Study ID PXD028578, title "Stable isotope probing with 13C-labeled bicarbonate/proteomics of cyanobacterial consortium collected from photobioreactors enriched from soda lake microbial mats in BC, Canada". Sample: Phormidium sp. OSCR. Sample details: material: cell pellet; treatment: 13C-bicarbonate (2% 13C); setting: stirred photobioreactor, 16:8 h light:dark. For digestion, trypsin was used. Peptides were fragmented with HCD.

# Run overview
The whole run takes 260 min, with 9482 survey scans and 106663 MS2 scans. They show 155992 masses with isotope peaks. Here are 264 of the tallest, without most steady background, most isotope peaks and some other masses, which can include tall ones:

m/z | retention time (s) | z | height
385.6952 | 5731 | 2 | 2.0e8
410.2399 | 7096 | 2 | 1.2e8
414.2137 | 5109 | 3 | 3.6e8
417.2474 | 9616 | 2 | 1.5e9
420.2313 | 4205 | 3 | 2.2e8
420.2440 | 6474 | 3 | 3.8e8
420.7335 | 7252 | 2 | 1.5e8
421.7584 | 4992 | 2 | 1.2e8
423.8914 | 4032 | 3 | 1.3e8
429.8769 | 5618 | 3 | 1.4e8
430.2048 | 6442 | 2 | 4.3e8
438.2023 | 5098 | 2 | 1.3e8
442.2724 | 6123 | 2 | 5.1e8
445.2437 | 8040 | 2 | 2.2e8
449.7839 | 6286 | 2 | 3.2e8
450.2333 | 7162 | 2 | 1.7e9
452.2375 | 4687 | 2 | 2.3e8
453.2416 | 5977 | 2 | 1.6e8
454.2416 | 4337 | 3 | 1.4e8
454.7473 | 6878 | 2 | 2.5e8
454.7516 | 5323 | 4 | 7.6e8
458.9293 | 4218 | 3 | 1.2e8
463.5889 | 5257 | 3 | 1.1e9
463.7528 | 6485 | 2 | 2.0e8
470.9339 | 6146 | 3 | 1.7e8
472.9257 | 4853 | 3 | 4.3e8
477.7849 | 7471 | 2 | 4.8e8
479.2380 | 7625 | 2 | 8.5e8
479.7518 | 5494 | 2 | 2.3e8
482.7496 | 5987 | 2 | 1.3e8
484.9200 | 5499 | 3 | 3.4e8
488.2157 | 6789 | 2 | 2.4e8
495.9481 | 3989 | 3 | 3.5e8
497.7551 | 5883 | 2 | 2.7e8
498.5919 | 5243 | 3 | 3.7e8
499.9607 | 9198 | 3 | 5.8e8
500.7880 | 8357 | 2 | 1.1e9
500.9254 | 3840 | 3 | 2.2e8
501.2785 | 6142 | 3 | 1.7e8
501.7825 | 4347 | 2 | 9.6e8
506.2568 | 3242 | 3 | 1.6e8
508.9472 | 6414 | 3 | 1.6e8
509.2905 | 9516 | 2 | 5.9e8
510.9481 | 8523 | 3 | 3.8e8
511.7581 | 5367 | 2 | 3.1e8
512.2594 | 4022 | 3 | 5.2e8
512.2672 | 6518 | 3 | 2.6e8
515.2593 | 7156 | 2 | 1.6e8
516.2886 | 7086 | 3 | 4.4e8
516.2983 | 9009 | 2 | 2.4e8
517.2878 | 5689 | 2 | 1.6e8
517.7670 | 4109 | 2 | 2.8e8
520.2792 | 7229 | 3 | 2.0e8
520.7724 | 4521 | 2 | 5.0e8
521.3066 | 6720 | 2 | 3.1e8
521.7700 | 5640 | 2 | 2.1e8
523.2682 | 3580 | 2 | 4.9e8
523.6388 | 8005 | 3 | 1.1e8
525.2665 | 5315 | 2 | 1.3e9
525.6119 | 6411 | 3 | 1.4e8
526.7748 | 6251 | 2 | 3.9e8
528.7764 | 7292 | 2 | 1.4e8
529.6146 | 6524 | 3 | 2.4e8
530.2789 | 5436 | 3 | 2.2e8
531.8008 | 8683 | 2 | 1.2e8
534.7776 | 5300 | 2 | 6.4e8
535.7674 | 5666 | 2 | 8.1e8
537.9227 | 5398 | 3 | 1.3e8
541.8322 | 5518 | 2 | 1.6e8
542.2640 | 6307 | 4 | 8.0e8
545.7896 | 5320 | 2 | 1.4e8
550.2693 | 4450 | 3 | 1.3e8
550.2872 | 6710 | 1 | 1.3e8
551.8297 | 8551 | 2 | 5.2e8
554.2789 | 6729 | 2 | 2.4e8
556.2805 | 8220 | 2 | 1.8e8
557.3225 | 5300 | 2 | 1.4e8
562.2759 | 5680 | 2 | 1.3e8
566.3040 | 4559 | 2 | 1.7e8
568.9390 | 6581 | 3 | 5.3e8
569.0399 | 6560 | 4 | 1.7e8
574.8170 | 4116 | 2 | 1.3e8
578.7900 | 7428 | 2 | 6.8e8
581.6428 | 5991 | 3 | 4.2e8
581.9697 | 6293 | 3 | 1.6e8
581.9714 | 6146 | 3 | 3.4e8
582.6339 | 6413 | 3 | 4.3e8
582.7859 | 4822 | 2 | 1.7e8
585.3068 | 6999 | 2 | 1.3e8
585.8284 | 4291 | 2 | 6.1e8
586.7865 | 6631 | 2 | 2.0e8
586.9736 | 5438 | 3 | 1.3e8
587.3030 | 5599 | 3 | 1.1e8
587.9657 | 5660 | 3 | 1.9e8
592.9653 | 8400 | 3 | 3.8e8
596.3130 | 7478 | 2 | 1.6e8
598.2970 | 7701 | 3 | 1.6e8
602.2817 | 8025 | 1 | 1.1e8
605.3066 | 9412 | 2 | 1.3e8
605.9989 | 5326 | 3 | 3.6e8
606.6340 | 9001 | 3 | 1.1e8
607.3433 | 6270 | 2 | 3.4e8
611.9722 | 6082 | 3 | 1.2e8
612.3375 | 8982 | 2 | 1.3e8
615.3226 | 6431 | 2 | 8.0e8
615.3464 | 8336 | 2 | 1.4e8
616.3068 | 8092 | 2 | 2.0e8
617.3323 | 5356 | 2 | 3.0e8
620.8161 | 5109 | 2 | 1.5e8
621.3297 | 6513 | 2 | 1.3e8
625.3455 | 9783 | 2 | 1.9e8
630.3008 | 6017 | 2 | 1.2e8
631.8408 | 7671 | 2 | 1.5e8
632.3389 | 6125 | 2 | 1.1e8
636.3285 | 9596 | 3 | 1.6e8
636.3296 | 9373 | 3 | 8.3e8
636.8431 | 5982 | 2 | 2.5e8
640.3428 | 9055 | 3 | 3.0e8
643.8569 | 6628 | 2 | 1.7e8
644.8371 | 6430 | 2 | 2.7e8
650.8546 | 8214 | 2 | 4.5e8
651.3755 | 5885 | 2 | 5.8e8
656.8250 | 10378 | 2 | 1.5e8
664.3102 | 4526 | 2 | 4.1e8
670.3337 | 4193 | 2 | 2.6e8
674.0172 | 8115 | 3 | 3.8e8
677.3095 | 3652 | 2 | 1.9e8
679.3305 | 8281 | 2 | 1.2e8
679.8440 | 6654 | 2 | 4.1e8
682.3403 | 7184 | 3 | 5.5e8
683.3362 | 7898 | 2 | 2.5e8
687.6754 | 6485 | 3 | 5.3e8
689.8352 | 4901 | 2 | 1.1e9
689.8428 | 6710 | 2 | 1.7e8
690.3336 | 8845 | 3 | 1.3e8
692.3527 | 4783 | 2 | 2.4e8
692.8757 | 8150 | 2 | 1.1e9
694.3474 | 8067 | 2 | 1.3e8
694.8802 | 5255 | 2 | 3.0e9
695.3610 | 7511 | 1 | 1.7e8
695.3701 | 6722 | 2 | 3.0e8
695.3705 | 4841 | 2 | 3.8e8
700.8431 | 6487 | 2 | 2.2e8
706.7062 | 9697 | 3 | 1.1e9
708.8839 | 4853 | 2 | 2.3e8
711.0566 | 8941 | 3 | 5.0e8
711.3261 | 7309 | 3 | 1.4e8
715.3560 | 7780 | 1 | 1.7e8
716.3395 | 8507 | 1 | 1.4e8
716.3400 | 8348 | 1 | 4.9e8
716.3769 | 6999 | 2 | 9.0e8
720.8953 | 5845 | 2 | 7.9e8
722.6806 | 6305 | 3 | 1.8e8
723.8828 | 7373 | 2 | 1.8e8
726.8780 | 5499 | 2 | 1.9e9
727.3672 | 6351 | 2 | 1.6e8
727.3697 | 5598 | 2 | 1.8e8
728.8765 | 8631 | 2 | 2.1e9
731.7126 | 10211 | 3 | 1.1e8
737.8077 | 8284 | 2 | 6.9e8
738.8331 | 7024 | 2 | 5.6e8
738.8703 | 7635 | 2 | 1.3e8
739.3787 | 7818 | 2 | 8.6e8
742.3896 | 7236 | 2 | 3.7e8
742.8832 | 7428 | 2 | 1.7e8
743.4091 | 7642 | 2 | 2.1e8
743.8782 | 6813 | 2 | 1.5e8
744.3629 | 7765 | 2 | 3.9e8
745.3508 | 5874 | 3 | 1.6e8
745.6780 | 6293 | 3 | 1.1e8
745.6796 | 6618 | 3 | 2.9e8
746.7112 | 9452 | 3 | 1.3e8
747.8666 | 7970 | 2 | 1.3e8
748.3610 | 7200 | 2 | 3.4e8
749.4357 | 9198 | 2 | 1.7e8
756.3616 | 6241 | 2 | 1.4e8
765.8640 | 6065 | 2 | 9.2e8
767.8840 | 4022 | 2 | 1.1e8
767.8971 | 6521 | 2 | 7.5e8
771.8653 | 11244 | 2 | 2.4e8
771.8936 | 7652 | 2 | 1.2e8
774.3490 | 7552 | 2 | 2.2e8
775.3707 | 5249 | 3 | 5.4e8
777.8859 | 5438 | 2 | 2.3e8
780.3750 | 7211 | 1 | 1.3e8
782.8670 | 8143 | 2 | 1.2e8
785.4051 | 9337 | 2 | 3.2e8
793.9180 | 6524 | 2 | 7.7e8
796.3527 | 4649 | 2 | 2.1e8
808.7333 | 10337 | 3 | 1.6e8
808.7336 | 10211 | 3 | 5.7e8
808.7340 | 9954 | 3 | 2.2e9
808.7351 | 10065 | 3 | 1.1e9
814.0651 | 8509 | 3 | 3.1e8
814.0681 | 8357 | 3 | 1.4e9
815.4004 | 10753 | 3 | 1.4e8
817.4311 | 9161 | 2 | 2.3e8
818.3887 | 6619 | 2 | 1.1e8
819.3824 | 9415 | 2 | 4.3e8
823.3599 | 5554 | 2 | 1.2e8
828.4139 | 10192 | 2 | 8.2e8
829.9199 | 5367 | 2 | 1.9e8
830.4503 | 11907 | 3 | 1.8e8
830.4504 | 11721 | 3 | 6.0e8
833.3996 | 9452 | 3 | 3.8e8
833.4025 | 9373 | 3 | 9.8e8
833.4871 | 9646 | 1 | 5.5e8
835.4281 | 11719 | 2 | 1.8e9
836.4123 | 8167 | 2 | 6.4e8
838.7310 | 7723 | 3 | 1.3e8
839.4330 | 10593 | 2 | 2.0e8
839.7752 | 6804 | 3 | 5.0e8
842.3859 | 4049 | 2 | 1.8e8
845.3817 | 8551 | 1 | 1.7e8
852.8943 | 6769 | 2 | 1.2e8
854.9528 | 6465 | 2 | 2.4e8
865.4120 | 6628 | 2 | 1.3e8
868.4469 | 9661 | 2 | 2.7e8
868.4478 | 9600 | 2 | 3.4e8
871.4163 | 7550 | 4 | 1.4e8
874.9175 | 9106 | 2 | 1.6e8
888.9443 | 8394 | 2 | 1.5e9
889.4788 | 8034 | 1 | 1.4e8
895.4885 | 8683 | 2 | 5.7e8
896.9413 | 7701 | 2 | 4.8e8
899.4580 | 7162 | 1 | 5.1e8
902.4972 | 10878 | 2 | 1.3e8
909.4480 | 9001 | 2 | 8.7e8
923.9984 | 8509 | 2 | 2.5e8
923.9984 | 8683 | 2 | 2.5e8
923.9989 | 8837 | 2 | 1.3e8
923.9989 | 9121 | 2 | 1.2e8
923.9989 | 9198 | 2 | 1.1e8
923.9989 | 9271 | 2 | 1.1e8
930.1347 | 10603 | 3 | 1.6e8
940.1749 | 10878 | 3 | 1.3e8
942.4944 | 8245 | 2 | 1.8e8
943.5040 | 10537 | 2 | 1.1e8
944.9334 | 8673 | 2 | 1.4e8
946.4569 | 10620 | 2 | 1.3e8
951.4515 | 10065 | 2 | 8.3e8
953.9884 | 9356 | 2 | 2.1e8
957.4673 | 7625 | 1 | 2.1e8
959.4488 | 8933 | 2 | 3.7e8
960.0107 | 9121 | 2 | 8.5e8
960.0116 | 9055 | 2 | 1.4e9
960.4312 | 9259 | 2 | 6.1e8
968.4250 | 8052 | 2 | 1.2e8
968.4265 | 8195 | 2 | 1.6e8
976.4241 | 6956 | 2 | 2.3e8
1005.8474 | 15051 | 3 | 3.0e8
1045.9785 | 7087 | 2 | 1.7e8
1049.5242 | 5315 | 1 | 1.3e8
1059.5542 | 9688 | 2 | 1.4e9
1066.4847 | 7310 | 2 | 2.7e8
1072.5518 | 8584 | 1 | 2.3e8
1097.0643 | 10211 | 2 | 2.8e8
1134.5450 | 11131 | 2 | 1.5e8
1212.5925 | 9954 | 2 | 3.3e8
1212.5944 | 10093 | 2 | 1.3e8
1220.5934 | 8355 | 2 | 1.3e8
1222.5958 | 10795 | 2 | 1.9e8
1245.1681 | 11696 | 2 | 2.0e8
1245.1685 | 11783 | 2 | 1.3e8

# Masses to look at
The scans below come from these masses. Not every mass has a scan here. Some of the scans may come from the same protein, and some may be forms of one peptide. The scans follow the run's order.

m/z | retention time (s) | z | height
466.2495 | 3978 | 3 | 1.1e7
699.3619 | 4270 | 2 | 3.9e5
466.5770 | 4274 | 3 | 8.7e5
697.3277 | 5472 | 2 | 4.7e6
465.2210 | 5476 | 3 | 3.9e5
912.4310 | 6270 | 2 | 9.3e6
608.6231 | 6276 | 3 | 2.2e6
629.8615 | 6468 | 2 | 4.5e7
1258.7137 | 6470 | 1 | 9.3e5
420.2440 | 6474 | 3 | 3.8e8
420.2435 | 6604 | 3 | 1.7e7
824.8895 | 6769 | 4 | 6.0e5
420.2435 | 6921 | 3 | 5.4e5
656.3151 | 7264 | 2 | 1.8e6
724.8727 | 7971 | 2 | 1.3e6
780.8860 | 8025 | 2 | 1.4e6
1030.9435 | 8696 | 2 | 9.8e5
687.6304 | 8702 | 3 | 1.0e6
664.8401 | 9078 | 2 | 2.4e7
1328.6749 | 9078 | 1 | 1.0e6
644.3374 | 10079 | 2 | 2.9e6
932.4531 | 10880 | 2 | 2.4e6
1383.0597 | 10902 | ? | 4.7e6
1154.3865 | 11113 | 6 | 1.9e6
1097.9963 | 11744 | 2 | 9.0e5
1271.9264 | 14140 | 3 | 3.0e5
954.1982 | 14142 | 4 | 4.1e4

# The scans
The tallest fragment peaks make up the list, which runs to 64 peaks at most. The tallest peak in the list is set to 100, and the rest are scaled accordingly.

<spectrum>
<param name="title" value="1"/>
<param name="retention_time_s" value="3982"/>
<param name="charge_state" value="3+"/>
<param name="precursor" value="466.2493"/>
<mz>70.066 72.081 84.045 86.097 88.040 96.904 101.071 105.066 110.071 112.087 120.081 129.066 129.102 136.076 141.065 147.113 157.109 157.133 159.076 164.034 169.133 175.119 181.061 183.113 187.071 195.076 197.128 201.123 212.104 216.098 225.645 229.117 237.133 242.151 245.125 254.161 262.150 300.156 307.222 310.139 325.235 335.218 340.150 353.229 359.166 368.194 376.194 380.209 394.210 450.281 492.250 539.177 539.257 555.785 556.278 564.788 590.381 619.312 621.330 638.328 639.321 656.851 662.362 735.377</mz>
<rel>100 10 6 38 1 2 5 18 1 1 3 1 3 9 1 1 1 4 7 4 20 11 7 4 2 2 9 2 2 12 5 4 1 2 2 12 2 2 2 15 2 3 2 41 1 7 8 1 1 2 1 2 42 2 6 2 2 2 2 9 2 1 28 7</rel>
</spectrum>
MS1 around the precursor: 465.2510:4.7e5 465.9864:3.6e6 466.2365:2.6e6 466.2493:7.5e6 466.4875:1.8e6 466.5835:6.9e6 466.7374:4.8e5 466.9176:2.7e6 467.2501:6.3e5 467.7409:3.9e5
Top hit: RPVPPDPVYNSR 99%
Fragment ions:
m/z 70.066: imm P
m/z 72.081: imm V
m/z 88.040: imm D
m/z 112.087: imm R-NH3
m/z 136.076: imm Y
m/z 157.109: y1-H2O
m/z 169.133: internal-PV-CO
m/z 175.119: y1
m/z 197.128: internal-PV
m/z 225.645: b4²⁺
m/z 237.133: b2-NH3
m/z 245.125: y2-NH3
m/z 254.161: b2
m/z 262.150: y2
m/z 310.139: internal-PPD
m/z 325.235: a3
m/z 335.218: b3-H2O
m/z 353.229: b3
m/z 359.166: y3-NH3
m/z 368.194: y6²⁺
m/z 376.194: y3
m/z 380.209: b7²⁺
m/z 450.281: b4
m/z 539.257: y4
m/z 638.328: y5
m/z 662.362: b6
m/z 735.377: y6

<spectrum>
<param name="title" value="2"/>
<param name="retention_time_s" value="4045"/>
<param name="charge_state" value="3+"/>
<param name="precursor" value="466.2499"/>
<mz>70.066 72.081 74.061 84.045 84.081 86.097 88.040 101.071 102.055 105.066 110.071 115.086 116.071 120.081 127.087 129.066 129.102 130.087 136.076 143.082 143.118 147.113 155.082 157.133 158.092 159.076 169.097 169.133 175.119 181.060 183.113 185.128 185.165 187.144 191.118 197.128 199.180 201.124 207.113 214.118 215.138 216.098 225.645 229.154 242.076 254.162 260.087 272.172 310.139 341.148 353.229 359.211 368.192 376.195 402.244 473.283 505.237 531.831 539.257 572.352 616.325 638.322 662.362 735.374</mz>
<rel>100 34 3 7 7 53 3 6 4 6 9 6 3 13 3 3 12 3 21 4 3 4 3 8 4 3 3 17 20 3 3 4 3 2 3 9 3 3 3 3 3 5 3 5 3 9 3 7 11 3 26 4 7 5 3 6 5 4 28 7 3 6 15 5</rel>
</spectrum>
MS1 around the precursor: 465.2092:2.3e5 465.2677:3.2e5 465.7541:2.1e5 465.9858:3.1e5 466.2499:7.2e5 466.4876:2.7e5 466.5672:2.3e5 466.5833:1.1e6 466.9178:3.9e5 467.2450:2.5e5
The same precursor as scan 1. The peaks in common include that scan's b4²⁺, b6, y1, y3, y4, y5, y6 and y6²⁺.
Top hit: RPVPPDPVYNSR 99%
Fragment ions:
m/z 70.066: imm P
m/z 72.081: imm V
m/z 88.040: imm D
m/z 136.076: imm Y
m/z 158.092: y1-NH3
m/z 169.133: internal-PV-CO
m/z 175.119: y1
m/z 197.128: internal-PV
m/z 225.645: b4²⁺
m/z 254.162: b2
m/z 310.139: internal-PPD
m/z 353.229: b3
m/z 368.192: y6²⁺
m/z 376.195: y3
m/z 539.257: y4
m/z 638.322: y5
m/z 662.362: b6
m/z 735.374: y6

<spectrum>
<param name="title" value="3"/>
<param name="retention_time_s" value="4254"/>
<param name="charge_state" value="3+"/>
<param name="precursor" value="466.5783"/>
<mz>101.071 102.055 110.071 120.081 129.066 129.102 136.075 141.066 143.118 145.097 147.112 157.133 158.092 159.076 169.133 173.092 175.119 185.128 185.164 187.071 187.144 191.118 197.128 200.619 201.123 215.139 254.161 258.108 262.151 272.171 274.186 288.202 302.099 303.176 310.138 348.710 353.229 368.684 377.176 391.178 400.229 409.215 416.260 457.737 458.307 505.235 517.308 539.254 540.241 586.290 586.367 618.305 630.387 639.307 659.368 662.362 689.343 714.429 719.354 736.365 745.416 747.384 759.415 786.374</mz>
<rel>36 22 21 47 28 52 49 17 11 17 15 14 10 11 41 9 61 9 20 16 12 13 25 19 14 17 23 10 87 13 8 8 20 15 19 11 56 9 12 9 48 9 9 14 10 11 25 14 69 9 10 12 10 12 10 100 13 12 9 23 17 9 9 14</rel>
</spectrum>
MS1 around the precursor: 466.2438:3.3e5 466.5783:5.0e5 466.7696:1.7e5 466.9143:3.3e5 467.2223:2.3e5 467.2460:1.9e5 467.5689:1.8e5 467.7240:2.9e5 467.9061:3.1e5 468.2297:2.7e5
Against scan 2, the neutral mass is about 0.99 Da heavier. Recurring here: that scan's b2, b3, b6 and y1. Moved by the same mass, divided by the ion's charge: scan 2's y3 to 377.176, y4 to 540.241, y5 to 639.307, y6 to 736.365, y6²⁺ to 368.684.
Top hit: RPVPPDPVYN[+0.9840]SR 99%
Fragment ions:
m/z 136.075: imm Y
m/z 158.092: y1-NH3
m/z 175.119: y1
m/z 254.161: b2
m/z 262.151: y2
m/z 310.138: internal-PPD
m/z 353.229: b3
m/z 368.684: y6²⁺
m/z 377.176: y3
m/z 540.241: y4
m/z 639.307: y5
m/z 662.362: b6
m/z 736.365: y6
m/z 759.415: b7

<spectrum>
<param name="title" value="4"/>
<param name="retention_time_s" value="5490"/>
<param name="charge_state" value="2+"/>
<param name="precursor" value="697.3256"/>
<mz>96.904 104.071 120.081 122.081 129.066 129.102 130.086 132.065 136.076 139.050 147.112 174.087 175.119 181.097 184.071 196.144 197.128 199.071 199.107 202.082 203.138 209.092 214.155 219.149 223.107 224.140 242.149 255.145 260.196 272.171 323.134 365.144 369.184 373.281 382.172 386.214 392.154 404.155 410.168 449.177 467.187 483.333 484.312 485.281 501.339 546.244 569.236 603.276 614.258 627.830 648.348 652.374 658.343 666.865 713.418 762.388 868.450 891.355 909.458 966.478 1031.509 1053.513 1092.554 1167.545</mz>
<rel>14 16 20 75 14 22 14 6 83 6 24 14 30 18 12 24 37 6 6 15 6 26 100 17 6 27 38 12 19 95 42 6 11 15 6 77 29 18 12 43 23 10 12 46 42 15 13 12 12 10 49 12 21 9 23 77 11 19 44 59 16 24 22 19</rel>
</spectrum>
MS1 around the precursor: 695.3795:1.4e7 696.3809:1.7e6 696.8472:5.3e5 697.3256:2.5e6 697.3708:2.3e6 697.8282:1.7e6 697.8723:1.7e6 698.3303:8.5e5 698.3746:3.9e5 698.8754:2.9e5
Top hit: EPNSGFNYVNPR 99%
Fragment ions:
m/z 120.081: imm F
m/z 136.076: imm Y
m/z 174.087: internal-NS-CO
m/z 175.119: y1
m/z 184.071: internal-NS-H2O
m/z 199.107: a2
m/z 202.082: internal-NS
m/z 209.092: b2-H2O
m/z 255.145: y2-NH3
m/z 272.171: y2
m/z 323.134: b3-H2O
m/z 369.184: y3-NH3
m/z 386.214: y3
m/z 410.168: b4-H2O
m/z 467.187: b5-H2O
m/z 485.281: y4
m/z 614.258: b6-H2O
m/z 648.348: y5
m/z 762.388: y6
m/z 891.355: b8-H2O
m/z 909.458: y7
m/z 966.478: y8
m/z 1053.513: y9
m/z 1167.545: y10

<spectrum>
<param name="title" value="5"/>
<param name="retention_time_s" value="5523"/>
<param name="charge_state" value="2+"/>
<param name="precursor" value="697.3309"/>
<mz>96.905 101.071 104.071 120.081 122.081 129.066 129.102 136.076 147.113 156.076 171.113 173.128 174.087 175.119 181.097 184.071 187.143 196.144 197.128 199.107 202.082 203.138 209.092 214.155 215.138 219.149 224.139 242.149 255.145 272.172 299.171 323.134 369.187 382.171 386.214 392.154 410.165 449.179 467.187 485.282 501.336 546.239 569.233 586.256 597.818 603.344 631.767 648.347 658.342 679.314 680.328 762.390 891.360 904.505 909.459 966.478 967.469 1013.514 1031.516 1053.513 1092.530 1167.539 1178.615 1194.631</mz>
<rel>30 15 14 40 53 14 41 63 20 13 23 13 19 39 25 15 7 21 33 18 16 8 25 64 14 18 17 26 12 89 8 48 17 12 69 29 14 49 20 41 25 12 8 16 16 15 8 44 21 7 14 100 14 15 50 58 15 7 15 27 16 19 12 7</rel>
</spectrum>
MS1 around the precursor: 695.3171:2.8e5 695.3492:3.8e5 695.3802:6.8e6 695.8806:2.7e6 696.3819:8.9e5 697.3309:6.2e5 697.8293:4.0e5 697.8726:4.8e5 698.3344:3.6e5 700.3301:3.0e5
Same precursor as scan 4. The peaks in common include scan 4's y2, y3, y4, y5, y6, y7, y8 and y9.
Top hit: EPNSGFNYVNPR 99%
Fragment ions:
m/z 120.081: imm F
m/z 136.076: imm Y
m/z 174.087: internal-NS-CO
m/z 175.119: y1
m/z 184.071: internal-NS-H2O
m/z 199.107: a2
m/z 202.082: internal-NS
m/z 209.092: b2-H2O
m/z 255.145: y2-NH3
m/z 272.172: y2
m/z 323.134: b3-H2O
m/z 369.187: y3-NH3
m/z 386.214: y3
m/z 410.165: b4-H2O
m/z 467.187: b5-H2O
m/z 485.282: y4
m/z 648.347: y5
m/z 762.390: y6
m/z 891.360: b8-H2O
m/z 909.459: y7
m/z 966.478: y8
m/z 1053.513: y9

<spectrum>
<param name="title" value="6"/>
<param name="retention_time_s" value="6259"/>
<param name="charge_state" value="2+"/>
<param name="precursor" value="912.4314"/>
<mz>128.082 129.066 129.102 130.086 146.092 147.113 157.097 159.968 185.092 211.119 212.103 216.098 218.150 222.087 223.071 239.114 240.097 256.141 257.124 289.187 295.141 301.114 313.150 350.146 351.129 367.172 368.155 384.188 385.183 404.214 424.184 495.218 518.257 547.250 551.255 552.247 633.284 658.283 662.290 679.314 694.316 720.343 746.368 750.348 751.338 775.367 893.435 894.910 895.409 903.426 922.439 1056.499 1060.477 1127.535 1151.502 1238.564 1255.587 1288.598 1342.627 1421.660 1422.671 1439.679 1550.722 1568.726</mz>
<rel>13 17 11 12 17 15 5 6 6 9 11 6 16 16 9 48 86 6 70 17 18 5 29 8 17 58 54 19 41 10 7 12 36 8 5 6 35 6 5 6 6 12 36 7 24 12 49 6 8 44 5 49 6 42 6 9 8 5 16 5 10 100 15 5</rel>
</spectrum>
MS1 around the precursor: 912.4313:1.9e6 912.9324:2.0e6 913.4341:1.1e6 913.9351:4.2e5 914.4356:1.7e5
Top hit: QQQPSQAYFLDNDAAK 99%
Fragment ions:
m/z 129.102: y1-H2O
m/z 130.086: y1-NH3
m/z 147.113: y1
m/z 157.097: internal-PS-CO
m/z 185.092: internal-PS
m/z 216.098: internal-SQ
m/z 218.150: y2
m/z 239.114: b2-H2O
m/z 240.097: b2-NH3
m/z 257.124: b2
m/z 289.187: y3
m/z 295.141: internal-QPS-H2O
m/z 301.114: internal-NDA
m/z 313.150: internal-QPS
m/z 367.172: b3-H2O
m/z 368.155: b3-NH3
m/z 384.188: internal-PSQA
m/z 385.183: b3
m/z 404.214: y4
m/z 518.257: y5
m/z 547.250: internal-PSQAY
m/z 551.255: b5-H2O
m/z 633.284: y6
m/z 679.314: b6-H2O
m/z 694.316: internal-PSQAYF
m/z 720.343: y13²⁺
m/z 746.368: y7
m/z 750.348: b7-H2O
m/z 751.338: b7-NH3
m/z 775.367: y14-H2O²⁺
m/z 893.435: y8
m/z 903.426: p-H2O²⁺
m/z 1056.499: y9
m/z 1060.477: b9-H2O
m/z 1127.535: y10
m/z 1238.564: y11-NH3
m/z 1255.587: y11
m/z 1288.598: b11-H2O
m/z 1342.627: y12
m/z 1421.660: y13-H2O
m/z 1439.679: y13
m/z 1550.722: y14-NH3

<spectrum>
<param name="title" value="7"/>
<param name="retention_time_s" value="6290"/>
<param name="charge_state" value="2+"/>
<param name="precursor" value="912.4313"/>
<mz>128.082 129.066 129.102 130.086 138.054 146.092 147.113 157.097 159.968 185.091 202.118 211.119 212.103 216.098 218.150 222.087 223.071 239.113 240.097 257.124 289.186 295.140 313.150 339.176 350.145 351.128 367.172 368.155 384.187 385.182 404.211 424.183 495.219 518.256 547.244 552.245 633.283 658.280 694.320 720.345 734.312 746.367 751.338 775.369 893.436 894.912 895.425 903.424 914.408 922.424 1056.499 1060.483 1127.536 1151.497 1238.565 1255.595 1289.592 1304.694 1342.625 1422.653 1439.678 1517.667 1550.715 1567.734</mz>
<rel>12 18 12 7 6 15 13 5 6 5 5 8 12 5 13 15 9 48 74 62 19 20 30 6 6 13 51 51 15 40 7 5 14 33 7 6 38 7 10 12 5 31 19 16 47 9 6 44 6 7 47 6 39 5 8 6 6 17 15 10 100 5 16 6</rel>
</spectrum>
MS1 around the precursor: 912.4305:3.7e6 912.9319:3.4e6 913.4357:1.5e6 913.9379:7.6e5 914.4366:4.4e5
The same precursor as scan 6. Recurring here: that scan's y7, y8, y9, y10, y11, y12, y13 and y13²⁺.
Top hit: QQQPSQAYFLDNDAAK 99%
Fragment ions:
m/z 129.102: y1-H2O
m/z 130.086: y1-NH3
m/z 147.113: y1
m/z 157.097: internal-PS-CO
m/z 185.091: internal-PS
m/z 216.098: internal-SQ
m/z 218.150: y2
m/z 239.113: b2-H2O
m/z 240.097: b2-NH3
m/z 257.124: b2
m/z 289.186: y3
m/z 295.140: internal-QPS-H2O
m/z 313.150: internal-QPS
m/z 367.172: b3-H2O
m/z 368.155: b3-NH3
m/z 384.187: internal-PSQA
m/z 385.182: b3
m/z 404.211: y4
m/z 518.256: y5
m/z 552.245: b5-NH3
m/z 633.283: y6
m/z 694.320: internal-PSQAYF
m/z 720.345: y13²⁺
m/z 746.367: y7
m/z 751.338: b7-NH3
m/z 775.369: y14-H2O²⁺
m/z 893.436: y8
m/z 903.424: p-H2O²⁺
m/z 1056.499: y9
m/z 1060.483: b9-H2O
m/z 1127.536: y10
m/z 1238.565: y11-NH3
m/z 1255.595: y11
m/z 1342.625: y12
m/z 1422.653: y13-NH3
m/z 1439.678: y13
m/z 1517.667: b13-H2O
m/z 1550.715: y14-NH3
m/z 1567.734: y14

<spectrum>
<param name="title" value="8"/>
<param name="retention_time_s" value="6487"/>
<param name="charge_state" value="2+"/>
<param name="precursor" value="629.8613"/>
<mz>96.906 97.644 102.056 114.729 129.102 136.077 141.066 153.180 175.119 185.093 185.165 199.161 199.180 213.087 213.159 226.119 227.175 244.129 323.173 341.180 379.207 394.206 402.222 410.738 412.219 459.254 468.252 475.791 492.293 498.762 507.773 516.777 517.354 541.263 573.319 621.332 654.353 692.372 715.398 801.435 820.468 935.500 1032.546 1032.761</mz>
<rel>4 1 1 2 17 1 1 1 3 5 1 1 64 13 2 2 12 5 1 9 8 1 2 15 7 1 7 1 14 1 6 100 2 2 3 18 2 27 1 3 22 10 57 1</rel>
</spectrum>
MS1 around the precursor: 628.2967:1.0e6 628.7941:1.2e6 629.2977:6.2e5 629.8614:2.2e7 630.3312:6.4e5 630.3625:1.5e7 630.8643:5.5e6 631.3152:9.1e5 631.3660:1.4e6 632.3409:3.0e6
Top hit: LIPDKAELGFR 99%
Fragment ions:
m/z 102.056: imm E
m/z 175.119: y1
m/z 185.093: internal-PD-CO
m/z 199.180: a2
m/z 213.087: internal-PD
m/z 227.175: b2
m/z 244.129: internal-DK
m/z 341.180: internal-PDK
m/z 379.207: y3
m/z 402.222: y7-NH3²⁺
m/z 410.738: y7²⁺
m/z 412.219: internal-PDKA
m/z 468.252: y8²⁺
m/z 492.293: y4
m/z 507.773: y9-H2O²⁺
m/z 516.777: y9²⁺
m/z 541.263: internal-PDKAE
m/z 573.319: y10²⁺
m/z 621.332: y5
m/z 692.372: y6
m/z 820.468: y7
m/z 935.500: y8
m/z 1032.546: y9

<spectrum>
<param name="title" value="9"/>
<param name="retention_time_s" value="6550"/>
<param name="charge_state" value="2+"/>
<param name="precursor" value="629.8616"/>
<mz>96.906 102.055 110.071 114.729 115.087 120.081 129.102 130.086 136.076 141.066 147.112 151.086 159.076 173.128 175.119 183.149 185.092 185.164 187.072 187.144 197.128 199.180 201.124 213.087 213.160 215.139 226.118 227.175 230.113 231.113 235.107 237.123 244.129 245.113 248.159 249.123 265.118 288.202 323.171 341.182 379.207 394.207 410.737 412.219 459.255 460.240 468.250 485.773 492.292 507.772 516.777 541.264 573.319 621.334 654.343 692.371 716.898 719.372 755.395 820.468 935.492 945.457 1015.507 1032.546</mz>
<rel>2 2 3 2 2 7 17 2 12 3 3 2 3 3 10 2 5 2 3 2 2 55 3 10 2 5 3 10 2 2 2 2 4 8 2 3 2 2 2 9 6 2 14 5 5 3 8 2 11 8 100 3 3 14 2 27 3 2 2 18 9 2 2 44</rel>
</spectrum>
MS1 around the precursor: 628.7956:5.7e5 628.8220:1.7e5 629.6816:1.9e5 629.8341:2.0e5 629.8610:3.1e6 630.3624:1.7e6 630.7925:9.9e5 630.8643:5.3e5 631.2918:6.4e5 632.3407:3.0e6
The same precursor as scan 8. Shared peaks include scan 8's y6, y7, y7²⁺, y8, y8²⁺, y9, y9²⁺ and y10²⁺.
Top hit: LIPDKAELGFR 99%
Fragment ions:
m/z 102.055: imm E
m/z 120.081: imm F
m/z 175.119: y1
m/z 185.092: internal-PD-CO
m/z 199.180: a2
m/z 213.087: internal-PD
m/z 227.175: b2
m/z 244.129: internal-DK
m/z 341.182: internal-PDK
m/z 379.207: y3
m/z 410.737: y7²⁺
m/z 412.219: internal-PDKA
m/z 468.250: y8²⁺
m/z 492.292: y4
m/z 507.772: y9-H2O²⁺
m/z 516.777: y9²⁺
m/z 541.264: internal-PDKAE
m/z 573.319: y10²⁺
m/z 621.334: y5
m/z 654.343: internal-PDKAEL
m/z 692.371: y6
m/z 820.468: y7
m/z 935.492: y8
m/z 1032.546: y9

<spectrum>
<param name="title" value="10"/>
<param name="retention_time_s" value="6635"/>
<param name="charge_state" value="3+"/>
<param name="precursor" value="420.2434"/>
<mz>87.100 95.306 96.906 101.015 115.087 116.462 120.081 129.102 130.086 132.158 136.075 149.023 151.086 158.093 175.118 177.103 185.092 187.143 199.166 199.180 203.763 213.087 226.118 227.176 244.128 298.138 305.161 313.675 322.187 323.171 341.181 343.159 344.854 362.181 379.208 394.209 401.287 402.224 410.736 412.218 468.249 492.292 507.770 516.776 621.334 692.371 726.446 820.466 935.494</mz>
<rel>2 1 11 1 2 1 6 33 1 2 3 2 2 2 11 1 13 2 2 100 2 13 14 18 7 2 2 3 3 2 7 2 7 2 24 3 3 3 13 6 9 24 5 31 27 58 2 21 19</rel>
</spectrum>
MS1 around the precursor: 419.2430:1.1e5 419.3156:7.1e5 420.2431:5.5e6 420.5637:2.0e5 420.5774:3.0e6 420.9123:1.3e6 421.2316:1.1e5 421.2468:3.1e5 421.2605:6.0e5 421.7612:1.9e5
Same neutral mass as scan 9, in a different charge state. The peaks in common include that scan's y4, y5, y6, y7, y7²⁺, y8, y8²⁺ and y9²⁺.
Top hit: LIPDKAELGFR 99%
Fragment ions:
m/z 120.081: imm F
m/z 158.093: y1-NH3
m/z 175.118: y1
m/z 185.092: internal-PD-CO
m/z 199.180: a2
m/z 213.087: internal-PD
m/z 227.176: b2
m/z 244.128: internal-DK
m/z 305.161: y2-NH3
m/z 322.187: y2
m/z 341.181: internal-PDK
m/z 344.854: y9³⁺
m/z 362.181: y3-NH3
m/z 379.208: y3
m/z 402.224: y7-NH3²⁺
m/z 410.736: y7²⁺
m/z 412.218: internal-PDKA
m/z 468.249: y8²⁺
m/z 492.292: y4
m/z 507.770: y9-H2O²⁺
m/z 516.776: y9²⁺
m/z 621.334: y5
m/z 692.371: y6
m/z 820.466: y7
m/z 935.494: y8

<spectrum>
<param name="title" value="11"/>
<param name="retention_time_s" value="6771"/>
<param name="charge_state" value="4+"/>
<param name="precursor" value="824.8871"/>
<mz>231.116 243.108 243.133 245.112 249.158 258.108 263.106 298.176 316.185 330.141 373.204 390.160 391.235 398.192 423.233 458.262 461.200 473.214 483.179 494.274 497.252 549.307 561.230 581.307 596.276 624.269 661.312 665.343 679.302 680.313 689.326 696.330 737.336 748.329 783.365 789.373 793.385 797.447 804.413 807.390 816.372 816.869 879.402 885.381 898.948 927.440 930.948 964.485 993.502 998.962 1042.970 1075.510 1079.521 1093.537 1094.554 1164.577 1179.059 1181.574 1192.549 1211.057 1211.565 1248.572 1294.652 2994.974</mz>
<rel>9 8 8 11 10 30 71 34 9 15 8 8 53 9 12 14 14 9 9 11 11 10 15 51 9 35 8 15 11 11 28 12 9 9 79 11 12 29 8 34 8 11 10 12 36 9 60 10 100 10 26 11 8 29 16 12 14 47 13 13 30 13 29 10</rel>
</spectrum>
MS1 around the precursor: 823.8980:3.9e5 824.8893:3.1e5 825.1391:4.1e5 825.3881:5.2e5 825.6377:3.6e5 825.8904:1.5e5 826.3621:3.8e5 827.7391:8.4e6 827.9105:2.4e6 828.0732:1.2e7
Top hit: STSNQMVKPYQGDPQM[+15.9949]GHLSTPISDSAFTR 85%
Fragment ions:
m/z 231.116: internal-MV
m/z 243.108: internal-NQ
m/z 258.108: b3-H2O
m/z 298.176: internal-PIS
m/z 330.141: internal-SNQ
m/z 390.160: b4
m/z 423.233: y3
m/z 473.214: internal-NQMV
m/z 494.274: y4
m/z 497.252: y9²⁺
m/z 561.230: internal-PYQGD
m/z 581.307: y5
m/z 661.312: b12²⁺
m/z 679.302: y6-NH3
m/z 680.313: internal-PQM[+15.9949]GHL
m/z 696.330: y6
m/z 748.329: b7
m/z 783.365: y7
m/z 898.948: y17-CH4SO²⁺
m/z 930.948: y17²⁺
m/z 993.502: y9
m/z 1094.554: y10
m/z 1179.059: y22-CH4SO²⁺
m/z 1181.574: y11
m/z 1192.549: b22-NH3²⁺
m/z 1211.057: y22²⁺
m/z 1211.565: y22²⁺+i
m/z 1248.572: b23-H2O²⁺
m/z 1294.652: y12

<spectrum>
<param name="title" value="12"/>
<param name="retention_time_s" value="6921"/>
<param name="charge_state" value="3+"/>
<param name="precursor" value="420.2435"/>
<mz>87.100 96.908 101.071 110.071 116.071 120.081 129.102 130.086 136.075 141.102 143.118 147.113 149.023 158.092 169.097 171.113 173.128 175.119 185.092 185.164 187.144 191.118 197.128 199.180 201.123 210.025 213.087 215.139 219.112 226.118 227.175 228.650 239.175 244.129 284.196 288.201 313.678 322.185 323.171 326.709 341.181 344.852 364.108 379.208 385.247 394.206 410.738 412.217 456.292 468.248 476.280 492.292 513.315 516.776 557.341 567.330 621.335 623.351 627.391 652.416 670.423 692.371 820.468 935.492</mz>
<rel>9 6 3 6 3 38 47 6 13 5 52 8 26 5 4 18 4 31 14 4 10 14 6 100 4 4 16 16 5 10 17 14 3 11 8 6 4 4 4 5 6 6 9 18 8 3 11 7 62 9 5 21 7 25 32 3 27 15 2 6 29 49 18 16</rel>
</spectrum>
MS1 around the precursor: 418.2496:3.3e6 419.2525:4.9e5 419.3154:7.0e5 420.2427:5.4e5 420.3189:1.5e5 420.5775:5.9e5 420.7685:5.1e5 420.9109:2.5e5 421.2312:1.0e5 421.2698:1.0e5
Same neutral mass as scan 9, at another charge, but 6 min later. Recurring here: scan 9's y4, y5, y6, y7, y7²⁺, y8, y8²⁺ and y9²⁺.
Top hit: LIPDKAELGFR 99%
Fragment ions:
m/z 120.081: imm F
m/z 158.092: y1-NH3
m/z 175.119: y1
m/z 185.092: internal-PD-CO
m/z 199.180: a2
m/z 213.087: internal-PD
m/z 227.175: b2
m/z 244.129: internal-DK
m/z 322.185: y2
m/z 341.181: internal-PDK
m/z 344.852: y9³⁺
m/z 379.208: y3
m/z 410.738: y7²⁺
m/z 412.217: internal-PDKA
m/z 468.248: y8²⁺
m/z 492.292: y4
m/z 516.776: y9²⁺
m/z 621.335: y5
m/z 692.371: y6
m/z 820.468: y7
m/z 935.492: y8
Apparently also in the isolation window: GLLTPALR (2+, m/z 420.77): b2 171.113, b3 284.196, y2 288.201, y4 456.292, y5 557.341, y6 670.423

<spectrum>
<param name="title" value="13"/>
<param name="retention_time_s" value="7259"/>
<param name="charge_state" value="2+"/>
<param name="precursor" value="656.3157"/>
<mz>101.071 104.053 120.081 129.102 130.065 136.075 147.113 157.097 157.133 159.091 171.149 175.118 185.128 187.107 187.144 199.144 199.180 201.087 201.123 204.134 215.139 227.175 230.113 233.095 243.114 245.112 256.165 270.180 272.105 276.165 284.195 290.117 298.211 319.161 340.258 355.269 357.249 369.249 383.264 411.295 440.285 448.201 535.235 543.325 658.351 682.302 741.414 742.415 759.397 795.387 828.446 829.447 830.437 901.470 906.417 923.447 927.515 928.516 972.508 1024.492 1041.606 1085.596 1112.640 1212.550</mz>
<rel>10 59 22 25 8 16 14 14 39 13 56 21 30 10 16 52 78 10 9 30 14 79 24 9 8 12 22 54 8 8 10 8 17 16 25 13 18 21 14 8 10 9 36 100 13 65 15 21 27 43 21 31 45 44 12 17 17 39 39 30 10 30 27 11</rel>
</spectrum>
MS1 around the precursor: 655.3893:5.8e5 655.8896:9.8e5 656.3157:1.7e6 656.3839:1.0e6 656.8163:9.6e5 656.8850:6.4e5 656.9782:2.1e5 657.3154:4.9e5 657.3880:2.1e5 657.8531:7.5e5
Top hit: VGMTQIFSEDGK 99%
Fragment ions:
m/z 101.071: imm Q
m/z 104.053: imm M
m/z 120.081: imm F
m/z 129.102: a2
m/z 147.113: y1
m/z 157.097: b2
m/z 187.107: y2-NH3
m/z 204.134: y2
m/z 272.105: internal-GMT-H2O
m/z 290.117: internal-GMT
m/z 319.161: y3
m/z 448.201: y4
m/z 535.235: y5
m/z 682.302: y6
m/z 795.387: y7
m/z 906.417: y8-NH3
m/z 923.447: y8
m/z 1024.492: y9
m/z 1212.550: y11
Apparently also in the isolation window: VVAIVSPESAPIK (2+, m/z 655.39): b2 199.144, b3 270.180, y3 357.249, b4 383.264, y7 741.414, y8 828.446, y9 927.515

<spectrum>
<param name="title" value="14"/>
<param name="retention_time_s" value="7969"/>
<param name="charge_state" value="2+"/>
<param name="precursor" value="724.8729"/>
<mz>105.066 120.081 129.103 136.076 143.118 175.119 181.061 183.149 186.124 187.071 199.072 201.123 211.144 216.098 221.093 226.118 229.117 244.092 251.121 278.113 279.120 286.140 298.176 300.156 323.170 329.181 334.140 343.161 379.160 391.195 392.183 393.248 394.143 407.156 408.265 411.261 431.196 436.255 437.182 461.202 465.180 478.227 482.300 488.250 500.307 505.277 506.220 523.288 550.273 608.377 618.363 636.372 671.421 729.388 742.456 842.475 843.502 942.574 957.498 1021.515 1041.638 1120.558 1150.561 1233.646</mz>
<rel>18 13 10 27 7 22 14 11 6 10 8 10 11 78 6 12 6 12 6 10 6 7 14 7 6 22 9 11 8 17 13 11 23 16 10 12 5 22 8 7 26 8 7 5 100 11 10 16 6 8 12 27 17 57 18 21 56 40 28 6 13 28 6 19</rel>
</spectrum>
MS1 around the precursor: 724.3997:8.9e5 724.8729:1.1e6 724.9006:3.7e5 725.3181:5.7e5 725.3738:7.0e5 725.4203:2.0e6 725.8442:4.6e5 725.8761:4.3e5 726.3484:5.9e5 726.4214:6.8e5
Top hit: SQLYDLPQISER 99%
Fragment ions:
m/z 136.076: imm Y
m/z 175.119: y1
m/z 199.072: b2-NH3
m/z 216.098: b2
m/z 329.181: b3
m/z 391.195: y3
m/z 392.183: internal-LYD
m/z 729.388: y6
m/z 842.475: y7
m/z 957.498: y8
m/z 1120.558: y9
m/z 1233.646: y10

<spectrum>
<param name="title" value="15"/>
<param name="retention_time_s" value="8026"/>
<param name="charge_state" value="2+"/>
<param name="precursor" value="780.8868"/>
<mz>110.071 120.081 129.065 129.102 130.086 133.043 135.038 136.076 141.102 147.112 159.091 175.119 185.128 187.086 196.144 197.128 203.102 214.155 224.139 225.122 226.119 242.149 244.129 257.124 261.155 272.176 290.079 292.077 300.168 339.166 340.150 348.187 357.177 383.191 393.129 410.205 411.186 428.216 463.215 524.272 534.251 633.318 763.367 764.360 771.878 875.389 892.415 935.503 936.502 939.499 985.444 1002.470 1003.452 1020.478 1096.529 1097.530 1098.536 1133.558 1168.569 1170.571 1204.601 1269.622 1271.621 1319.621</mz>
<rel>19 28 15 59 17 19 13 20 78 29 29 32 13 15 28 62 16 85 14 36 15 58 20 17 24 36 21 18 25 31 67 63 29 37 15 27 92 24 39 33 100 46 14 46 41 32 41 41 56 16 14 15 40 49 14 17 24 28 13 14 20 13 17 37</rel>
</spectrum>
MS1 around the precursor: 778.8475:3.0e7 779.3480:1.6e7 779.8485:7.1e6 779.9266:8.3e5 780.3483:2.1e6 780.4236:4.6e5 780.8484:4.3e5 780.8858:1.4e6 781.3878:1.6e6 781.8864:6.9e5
Top hit: QLDALQQMVADSNK 99%
Fragment ions:
m/z 129.102: y1-H2O
m/z 130.086: y1-NH3
m/z 147.112: y1
m/z 185.128: internal-AL
m/z 214.155: a2
m/z 224.139: b2-H2O
m/z 225.122: b2-NH3
m/z 242.149: b2
m/z 244.129: y2-NH3
m/z 257.124: internal-QQ
m/z 261.155: y2
m/z 339.166: b3-H2O
m/z 340.150: b3-NH3
m/z 348.187: y3
m/z 357.177: b3
m/z 410.205: b4-H2O
m/z 411.186: b4-NH3
m/z 428.216: b4
m/z 463.215: y4
m/z 524.272: b5-NH3
m/z 534.251: y5
m/z 633.318: y6
m/z 764.360: y7
m/z 771.878: p-H2O²⁺
m/z 875.389: y8-NH3
m/z 892.415: y8
m/z 1002.470: y9-H2O
m/z 1003.452: y9-NH3
m/z 1020.478: y9
m/z 1133.558: y10
m/z 1204.601: y11
m/z 1319.621: y12

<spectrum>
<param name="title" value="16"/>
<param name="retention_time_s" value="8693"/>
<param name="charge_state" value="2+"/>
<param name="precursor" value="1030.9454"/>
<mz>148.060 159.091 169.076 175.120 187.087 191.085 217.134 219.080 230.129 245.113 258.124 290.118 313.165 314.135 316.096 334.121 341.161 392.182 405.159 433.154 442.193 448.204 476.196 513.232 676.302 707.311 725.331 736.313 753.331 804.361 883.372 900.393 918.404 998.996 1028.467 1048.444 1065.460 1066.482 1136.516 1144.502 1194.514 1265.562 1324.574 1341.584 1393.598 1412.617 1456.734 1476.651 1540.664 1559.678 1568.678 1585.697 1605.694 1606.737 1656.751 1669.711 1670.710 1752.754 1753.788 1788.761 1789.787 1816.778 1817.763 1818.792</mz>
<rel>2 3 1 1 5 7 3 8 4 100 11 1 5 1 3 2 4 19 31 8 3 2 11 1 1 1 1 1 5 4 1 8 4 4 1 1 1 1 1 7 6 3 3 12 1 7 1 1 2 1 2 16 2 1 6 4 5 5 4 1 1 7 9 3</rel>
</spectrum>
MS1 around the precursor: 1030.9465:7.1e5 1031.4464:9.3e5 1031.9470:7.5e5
Top hit: AWM[+15.9949]APTDQPHQNFEFPE 99%
Fragment ions:
m/z 148.060: y1
m/z 159.091: imm W
m/z 191.085: internal-M[+15.9949]A-CO
m/z 219.080: internal-M[+15.9949]A
m/z 230.129: a2
m/z 245.113: y2
m/z 258.124: b2
m/z 314.135: internal-PTD
m/z 334.121: internal-WM[+15.9949]
m/z 341.161: b3-CH4SO
m/z 392.182: y3
m/z 405.159: b3
m/z 442.193: internal-PTDQ
m/z 448.204: a4
m/z 476.196: b4
m/z 676.302: internal-PTDQPH
m/z 736.313: y12-NH3²⁺
m/z 753.331: internal-PHQNFE
m/z 1144.502: y9
m/z 1393.598: b12
m/z 1540.664: b13
m/z 1568.678: y13-NH3
m/z 1585.697: y13
m/z 1669.711: b14
m/z 1670.710: b14+i
m/z 1816.778: b15

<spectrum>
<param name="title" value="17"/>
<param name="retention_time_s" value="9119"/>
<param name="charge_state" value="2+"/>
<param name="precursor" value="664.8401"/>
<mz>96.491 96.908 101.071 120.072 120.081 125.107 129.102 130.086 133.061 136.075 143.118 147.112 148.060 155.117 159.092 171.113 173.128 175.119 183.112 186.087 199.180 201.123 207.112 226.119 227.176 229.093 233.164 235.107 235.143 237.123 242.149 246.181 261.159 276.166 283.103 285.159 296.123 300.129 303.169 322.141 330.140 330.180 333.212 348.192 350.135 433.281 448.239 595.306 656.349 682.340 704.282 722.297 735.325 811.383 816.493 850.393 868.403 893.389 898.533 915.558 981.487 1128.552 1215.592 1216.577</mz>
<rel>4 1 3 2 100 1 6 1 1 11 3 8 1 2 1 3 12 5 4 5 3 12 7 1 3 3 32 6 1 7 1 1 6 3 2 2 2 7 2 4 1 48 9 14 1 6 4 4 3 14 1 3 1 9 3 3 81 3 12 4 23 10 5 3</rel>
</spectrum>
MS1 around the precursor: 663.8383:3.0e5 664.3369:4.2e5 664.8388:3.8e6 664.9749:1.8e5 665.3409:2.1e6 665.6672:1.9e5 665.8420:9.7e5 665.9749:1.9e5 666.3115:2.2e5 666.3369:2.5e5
Top hit: LSFIGESFDSVK 99%
Fragment ions:
m/z 120.081: imm F
m/z 129.102: y1-H2O
m/z 130.086: y1-NH3
m/z 143.118: internal-IG-CO
m/z 147.112: y1
m/z 171.113: internal-IG
m/z 173.128: a2
m/z 183.112: b2-H2O
m/z 201.123: b2
m/z 207.112: internal-SF-CO
m/z 233.164: internal-FI-CO
m/z 235.107: internal-SF
m/z 246.181: y2
m/z 261.159: internal-FI
m/z 330.180: b3-H2O
m/z 333.212: y3
m/z 348.192: b3
m/z 350.135: internal-SFD
m/z 448.239: y4
m/z 595.306: y5
m/z 682.340: y6
m/z 811.383: y7
m/z 850.393: y8-H2O
m/z 868.403: y8
m/z 981.487: y9
m/z 1128.552: y10
m/z 1215.592: y11

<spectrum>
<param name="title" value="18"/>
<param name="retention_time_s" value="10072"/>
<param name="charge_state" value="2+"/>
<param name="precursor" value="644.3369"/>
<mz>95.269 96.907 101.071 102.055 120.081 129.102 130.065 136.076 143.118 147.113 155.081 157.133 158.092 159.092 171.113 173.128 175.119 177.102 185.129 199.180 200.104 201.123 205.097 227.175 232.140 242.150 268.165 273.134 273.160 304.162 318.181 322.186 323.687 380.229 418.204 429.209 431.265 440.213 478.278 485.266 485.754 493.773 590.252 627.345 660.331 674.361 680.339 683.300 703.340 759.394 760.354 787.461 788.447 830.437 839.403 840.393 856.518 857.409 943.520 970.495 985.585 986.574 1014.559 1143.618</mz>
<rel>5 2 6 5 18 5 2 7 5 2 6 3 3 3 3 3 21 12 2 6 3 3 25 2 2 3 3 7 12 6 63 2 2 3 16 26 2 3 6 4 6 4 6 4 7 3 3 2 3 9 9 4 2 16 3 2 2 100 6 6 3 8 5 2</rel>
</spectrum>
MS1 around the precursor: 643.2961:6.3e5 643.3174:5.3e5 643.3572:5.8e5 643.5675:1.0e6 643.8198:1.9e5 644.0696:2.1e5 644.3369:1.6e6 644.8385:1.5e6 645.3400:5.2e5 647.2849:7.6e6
Top hit: GFILPGLGDAGDR 99%
Fragment ions:
m/z 120.081: imm F
m/z 143.118: internal-GL-CO
m/z 155.081: internal-PG
m/z 158.092: y1-NH3
m/z 171.113: internal-GL
m/z 175.119: y1
m/z 177.102: a2
m/z 199.180: internal-IL-CO
m/z 205.097: b2
m/z 227.175: internal-IL
m/z 268.165: internal-LPG
m/z 318.181: b3
m/z 418.204: y4
m/z 429.209: y9²⁺
m/z 431.265: b4
m/z 440.213: internal-PGLGD
m/z 485.754: y10²⁺
m/z 590.252: y6
m/z 703.340: y7
m/z 760.354: y8
m/z 839.403: y9-H2O
m/z 857.409: y9
m/z 970.495: y10

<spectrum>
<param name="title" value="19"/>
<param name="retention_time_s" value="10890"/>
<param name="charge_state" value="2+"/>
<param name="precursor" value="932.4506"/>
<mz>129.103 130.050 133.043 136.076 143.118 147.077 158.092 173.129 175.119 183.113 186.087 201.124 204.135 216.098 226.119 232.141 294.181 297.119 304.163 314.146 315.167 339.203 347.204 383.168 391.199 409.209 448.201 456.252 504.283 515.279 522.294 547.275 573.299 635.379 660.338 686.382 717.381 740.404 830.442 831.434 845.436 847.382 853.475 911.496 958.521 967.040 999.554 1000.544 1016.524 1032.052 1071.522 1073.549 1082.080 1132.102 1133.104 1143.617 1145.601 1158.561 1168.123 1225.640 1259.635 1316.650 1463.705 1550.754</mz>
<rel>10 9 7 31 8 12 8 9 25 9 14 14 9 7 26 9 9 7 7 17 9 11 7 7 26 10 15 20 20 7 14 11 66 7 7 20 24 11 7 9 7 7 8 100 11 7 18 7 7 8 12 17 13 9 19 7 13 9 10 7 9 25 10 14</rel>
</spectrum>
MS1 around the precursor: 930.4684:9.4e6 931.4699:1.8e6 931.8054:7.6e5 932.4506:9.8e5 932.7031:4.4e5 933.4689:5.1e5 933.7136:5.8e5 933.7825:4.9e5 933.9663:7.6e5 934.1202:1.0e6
Top hit: NAQSFGWDLQGLVDEGK 99%
Fragment ions:
m/z 129.103: y1-H2O
m/z 158.092: a2
m/z 186.087: b2
m/z 204.135: y2
m/z 297.119: b3-NH3
m/z 314.146: b3
m/z 315.167: y3-H2O
m/z 383.168: b4-H2O
m/z 448.201: y4
m/z 547.275: y5
m/z 717.381: y7
m/z 845.436: y8
m/z 958.521: y9
m/z 1073.549: y10
m/z 1259.635: y11
m/z 1316.650: y12
m/z 1463.705: y13
m/z 1550.754: y14

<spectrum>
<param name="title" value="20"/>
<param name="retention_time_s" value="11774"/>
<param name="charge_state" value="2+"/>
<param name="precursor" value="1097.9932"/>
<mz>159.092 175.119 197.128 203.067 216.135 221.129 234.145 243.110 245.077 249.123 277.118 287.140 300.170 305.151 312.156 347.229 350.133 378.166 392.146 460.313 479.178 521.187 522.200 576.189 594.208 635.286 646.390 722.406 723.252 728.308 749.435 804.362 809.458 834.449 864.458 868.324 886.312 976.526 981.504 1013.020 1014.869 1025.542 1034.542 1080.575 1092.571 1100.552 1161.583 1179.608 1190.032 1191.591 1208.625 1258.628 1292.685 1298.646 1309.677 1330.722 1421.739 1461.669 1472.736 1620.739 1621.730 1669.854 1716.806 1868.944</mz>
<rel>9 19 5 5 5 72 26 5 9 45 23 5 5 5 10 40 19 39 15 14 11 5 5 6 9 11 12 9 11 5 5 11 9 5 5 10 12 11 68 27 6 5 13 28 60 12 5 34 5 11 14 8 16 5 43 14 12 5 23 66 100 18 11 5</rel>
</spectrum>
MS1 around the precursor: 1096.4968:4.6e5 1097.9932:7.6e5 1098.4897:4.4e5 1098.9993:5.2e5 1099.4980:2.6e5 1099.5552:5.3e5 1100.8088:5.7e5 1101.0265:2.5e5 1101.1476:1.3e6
Top hit: SDFEDEYTQVGDYWILSK 99%
Fragment ions:
m/z 159.092: imm W
m/z 203.067: b2
m/z 216.135: y2-H2O
m/z 234.145: y2
m/z 347.229: y3
m/z 350.133: b3
m/z 392.146: internal-DFE
m/z 460.313: y4
m/z 479.178: b4
m/z 521.187: internal-FEDE
m/z 522.200: internal-GDYW
m/z 576.189: b5-H2O
m/z 594.208: b5
m/z 646.390: y5
m/z 723.252: b6
m/z 809.458: y6
m/z 886.312: b7
m/z 981.504: y8
m/z 1080.575: y9
m/z 1191.591: y10-NH3
m/z 1208.625: y10
m/z 1309.677: y11
m/z 1472.736: y12
m/z 1716.806: y14

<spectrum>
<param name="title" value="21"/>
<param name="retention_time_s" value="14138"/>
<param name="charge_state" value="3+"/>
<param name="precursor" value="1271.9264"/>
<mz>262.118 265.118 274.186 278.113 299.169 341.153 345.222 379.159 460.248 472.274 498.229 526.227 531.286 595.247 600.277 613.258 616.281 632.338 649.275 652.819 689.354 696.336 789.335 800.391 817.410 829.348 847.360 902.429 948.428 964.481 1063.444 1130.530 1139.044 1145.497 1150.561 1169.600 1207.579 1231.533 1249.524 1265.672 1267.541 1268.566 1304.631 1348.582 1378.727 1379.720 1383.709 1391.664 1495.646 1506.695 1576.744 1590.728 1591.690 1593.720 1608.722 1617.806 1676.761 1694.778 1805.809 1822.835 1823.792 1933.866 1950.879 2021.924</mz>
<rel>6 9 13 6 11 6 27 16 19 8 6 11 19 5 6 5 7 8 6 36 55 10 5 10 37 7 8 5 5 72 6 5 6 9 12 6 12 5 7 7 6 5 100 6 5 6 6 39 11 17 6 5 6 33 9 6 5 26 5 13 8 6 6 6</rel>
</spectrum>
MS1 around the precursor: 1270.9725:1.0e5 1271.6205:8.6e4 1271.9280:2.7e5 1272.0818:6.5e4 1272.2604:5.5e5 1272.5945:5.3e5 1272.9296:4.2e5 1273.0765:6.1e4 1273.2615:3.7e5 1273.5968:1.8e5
Top hit: TYNFSSFTDGFVEILAAQQTSDSPGWFQGTADAVR 99%
Fragment ions:
m/z 262.118: internal-NF
m/z 265.118: b2
m/z 274.186: y2
m/z 278.113: internal-YN
m/z 345.222: y3
m/z 379.159: b3
m/z 460.248: y4
m/z 498.229: a4
m/z 526.227: b4
m/z 531.286: y5
m/z 595.247: b5-H2O
m/z 613.258: b5
m/z 616.281: internal-PGWFQ
m/z 632.338: y6
m/z 652.819: y12²⁺
m/z 689.354: y7
m/z 696.336: y13²⁺
m/z 800.391: y8-NH3
m/z 817.410: y8
m/z 829.348: b7-H2O
m/z 847.360: b7
m/z 964.481: y9
m/z 1063.444: b9
m/z 1150.561: y10
m/z 1207.579: y11
m/z 1249.524: b11-H2O
m/z 1304.631: y12
m/z 1348.582: b12-H2O
m/z 1391.664: y13
m/z 1495.646: b13
m/z 1506.695: y14
m/z 1591.690: b14-NH3
m/z 1593.720: y15
m/z 1608.722: b14
m/z 1676.761: y16-H2O
m/z 1694.778: y16
m/z 1805.809: y17-NH3
m/z 1822.835: y17
m/z 1933.866: y18-NH3
m/z 1950.879: y18
m/z 2021.924: y19

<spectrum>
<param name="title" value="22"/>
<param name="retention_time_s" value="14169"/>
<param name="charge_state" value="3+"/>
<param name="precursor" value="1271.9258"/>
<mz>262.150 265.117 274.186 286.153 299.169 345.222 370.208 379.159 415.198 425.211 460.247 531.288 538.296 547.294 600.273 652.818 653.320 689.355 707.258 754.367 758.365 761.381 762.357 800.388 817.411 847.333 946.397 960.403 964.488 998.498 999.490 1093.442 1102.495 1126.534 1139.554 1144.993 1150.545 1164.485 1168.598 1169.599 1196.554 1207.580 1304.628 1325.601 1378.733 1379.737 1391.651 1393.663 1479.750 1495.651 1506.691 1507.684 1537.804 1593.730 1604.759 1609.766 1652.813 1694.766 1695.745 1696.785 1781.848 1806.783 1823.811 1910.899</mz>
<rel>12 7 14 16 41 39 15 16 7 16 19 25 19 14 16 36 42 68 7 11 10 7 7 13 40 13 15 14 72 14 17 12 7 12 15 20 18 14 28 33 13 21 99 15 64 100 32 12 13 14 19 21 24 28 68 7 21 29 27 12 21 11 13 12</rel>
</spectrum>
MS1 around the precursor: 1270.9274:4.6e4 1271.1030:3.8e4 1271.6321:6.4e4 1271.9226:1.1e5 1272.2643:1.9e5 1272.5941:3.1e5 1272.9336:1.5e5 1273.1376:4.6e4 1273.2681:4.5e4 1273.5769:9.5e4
Same precursor as scan 21. Recurring here: scan 21's y10, y11, y12, y12²⁺, y13, y14, y15 and y16.
Top hit: TYNFSSFTDGFVEILAAQQTSDSPGWFQGTADAVR 99%
Fragment ions:
m/z 265.117: b2
m/z 274.186: y2
m/z 345.222: y3
m/z 379.159: b3
m/z 460.247: y4
m/z 531.288: y5
m/z 652.818: y12²⁺
m/z 653.320: y12²⁺+i
m/z 689.355: y7
m/z 800.388: y8-NH3
m/z 817.411: y8
m/z 964.488: y9
m/z 1150.545: y10
m/z 1207.580: y11
m/z 1304.628: y12
m/z 1391.651: y13
m/z 1506.691: y14
m/z 1507.684: y14+i
m/z 1593.730: y15
m/z 1694.766: y16

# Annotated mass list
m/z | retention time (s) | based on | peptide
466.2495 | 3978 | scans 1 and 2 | RPVPPDPVYNSR
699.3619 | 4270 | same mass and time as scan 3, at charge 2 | RPVPPDPVYN[+0.9840]SR
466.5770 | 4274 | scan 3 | RPVPPDPVYN[+0.9840]SR
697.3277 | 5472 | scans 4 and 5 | EPNSGFNYVNPR
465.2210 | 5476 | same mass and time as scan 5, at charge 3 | EPNSGFNYVNPR
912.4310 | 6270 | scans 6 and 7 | QQQPSQAYFLDNDAAK
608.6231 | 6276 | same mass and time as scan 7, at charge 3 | QQQPSQAYFLDNDAAK
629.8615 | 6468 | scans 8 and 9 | LIPDKAELGFR
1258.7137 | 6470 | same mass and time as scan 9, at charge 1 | LIPDKAELGFR
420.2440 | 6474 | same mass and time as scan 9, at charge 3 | LIPDKAELGFR
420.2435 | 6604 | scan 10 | LIPDKAELGFR
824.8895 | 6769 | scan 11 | STSNQMVKPYQGDPQM[+15.9949]GHLSTPISDSAFTR
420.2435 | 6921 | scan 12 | LIPDKAELGFR
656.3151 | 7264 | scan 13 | VGMTQIFSEDGK
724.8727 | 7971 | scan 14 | SQLYDLPQISER
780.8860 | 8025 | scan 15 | QLDALQQMVADSNK
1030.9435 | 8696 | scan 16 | AWM[+15.9949]APTDQPHQNFEFPE
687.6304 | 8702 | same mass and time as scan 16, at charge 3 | AWM[+15.9949]APTDQPHQNFEFPE
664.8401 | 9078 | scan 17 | LSFIGESFDSVK
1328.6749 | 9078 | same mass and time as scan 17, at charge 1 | LSFIGESFDSVK
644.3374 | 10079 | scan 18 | GFILPGLGDAGDR
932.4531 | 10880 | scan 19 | NAQSFGWDLQGLVDEGK
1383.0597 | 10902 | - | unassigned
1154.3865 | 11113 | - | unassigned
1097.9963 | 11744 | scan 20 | SDFEDEYTQVGDYWILSK
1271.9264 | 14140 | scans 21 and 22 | TYNFSSFTDGFVEILAAQQTSDSPGWFQGTADAVR
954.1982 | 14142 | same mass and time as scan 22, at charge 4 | TYNFSSFTDGFVEILAAQQTSDSPGWFQGTADAVR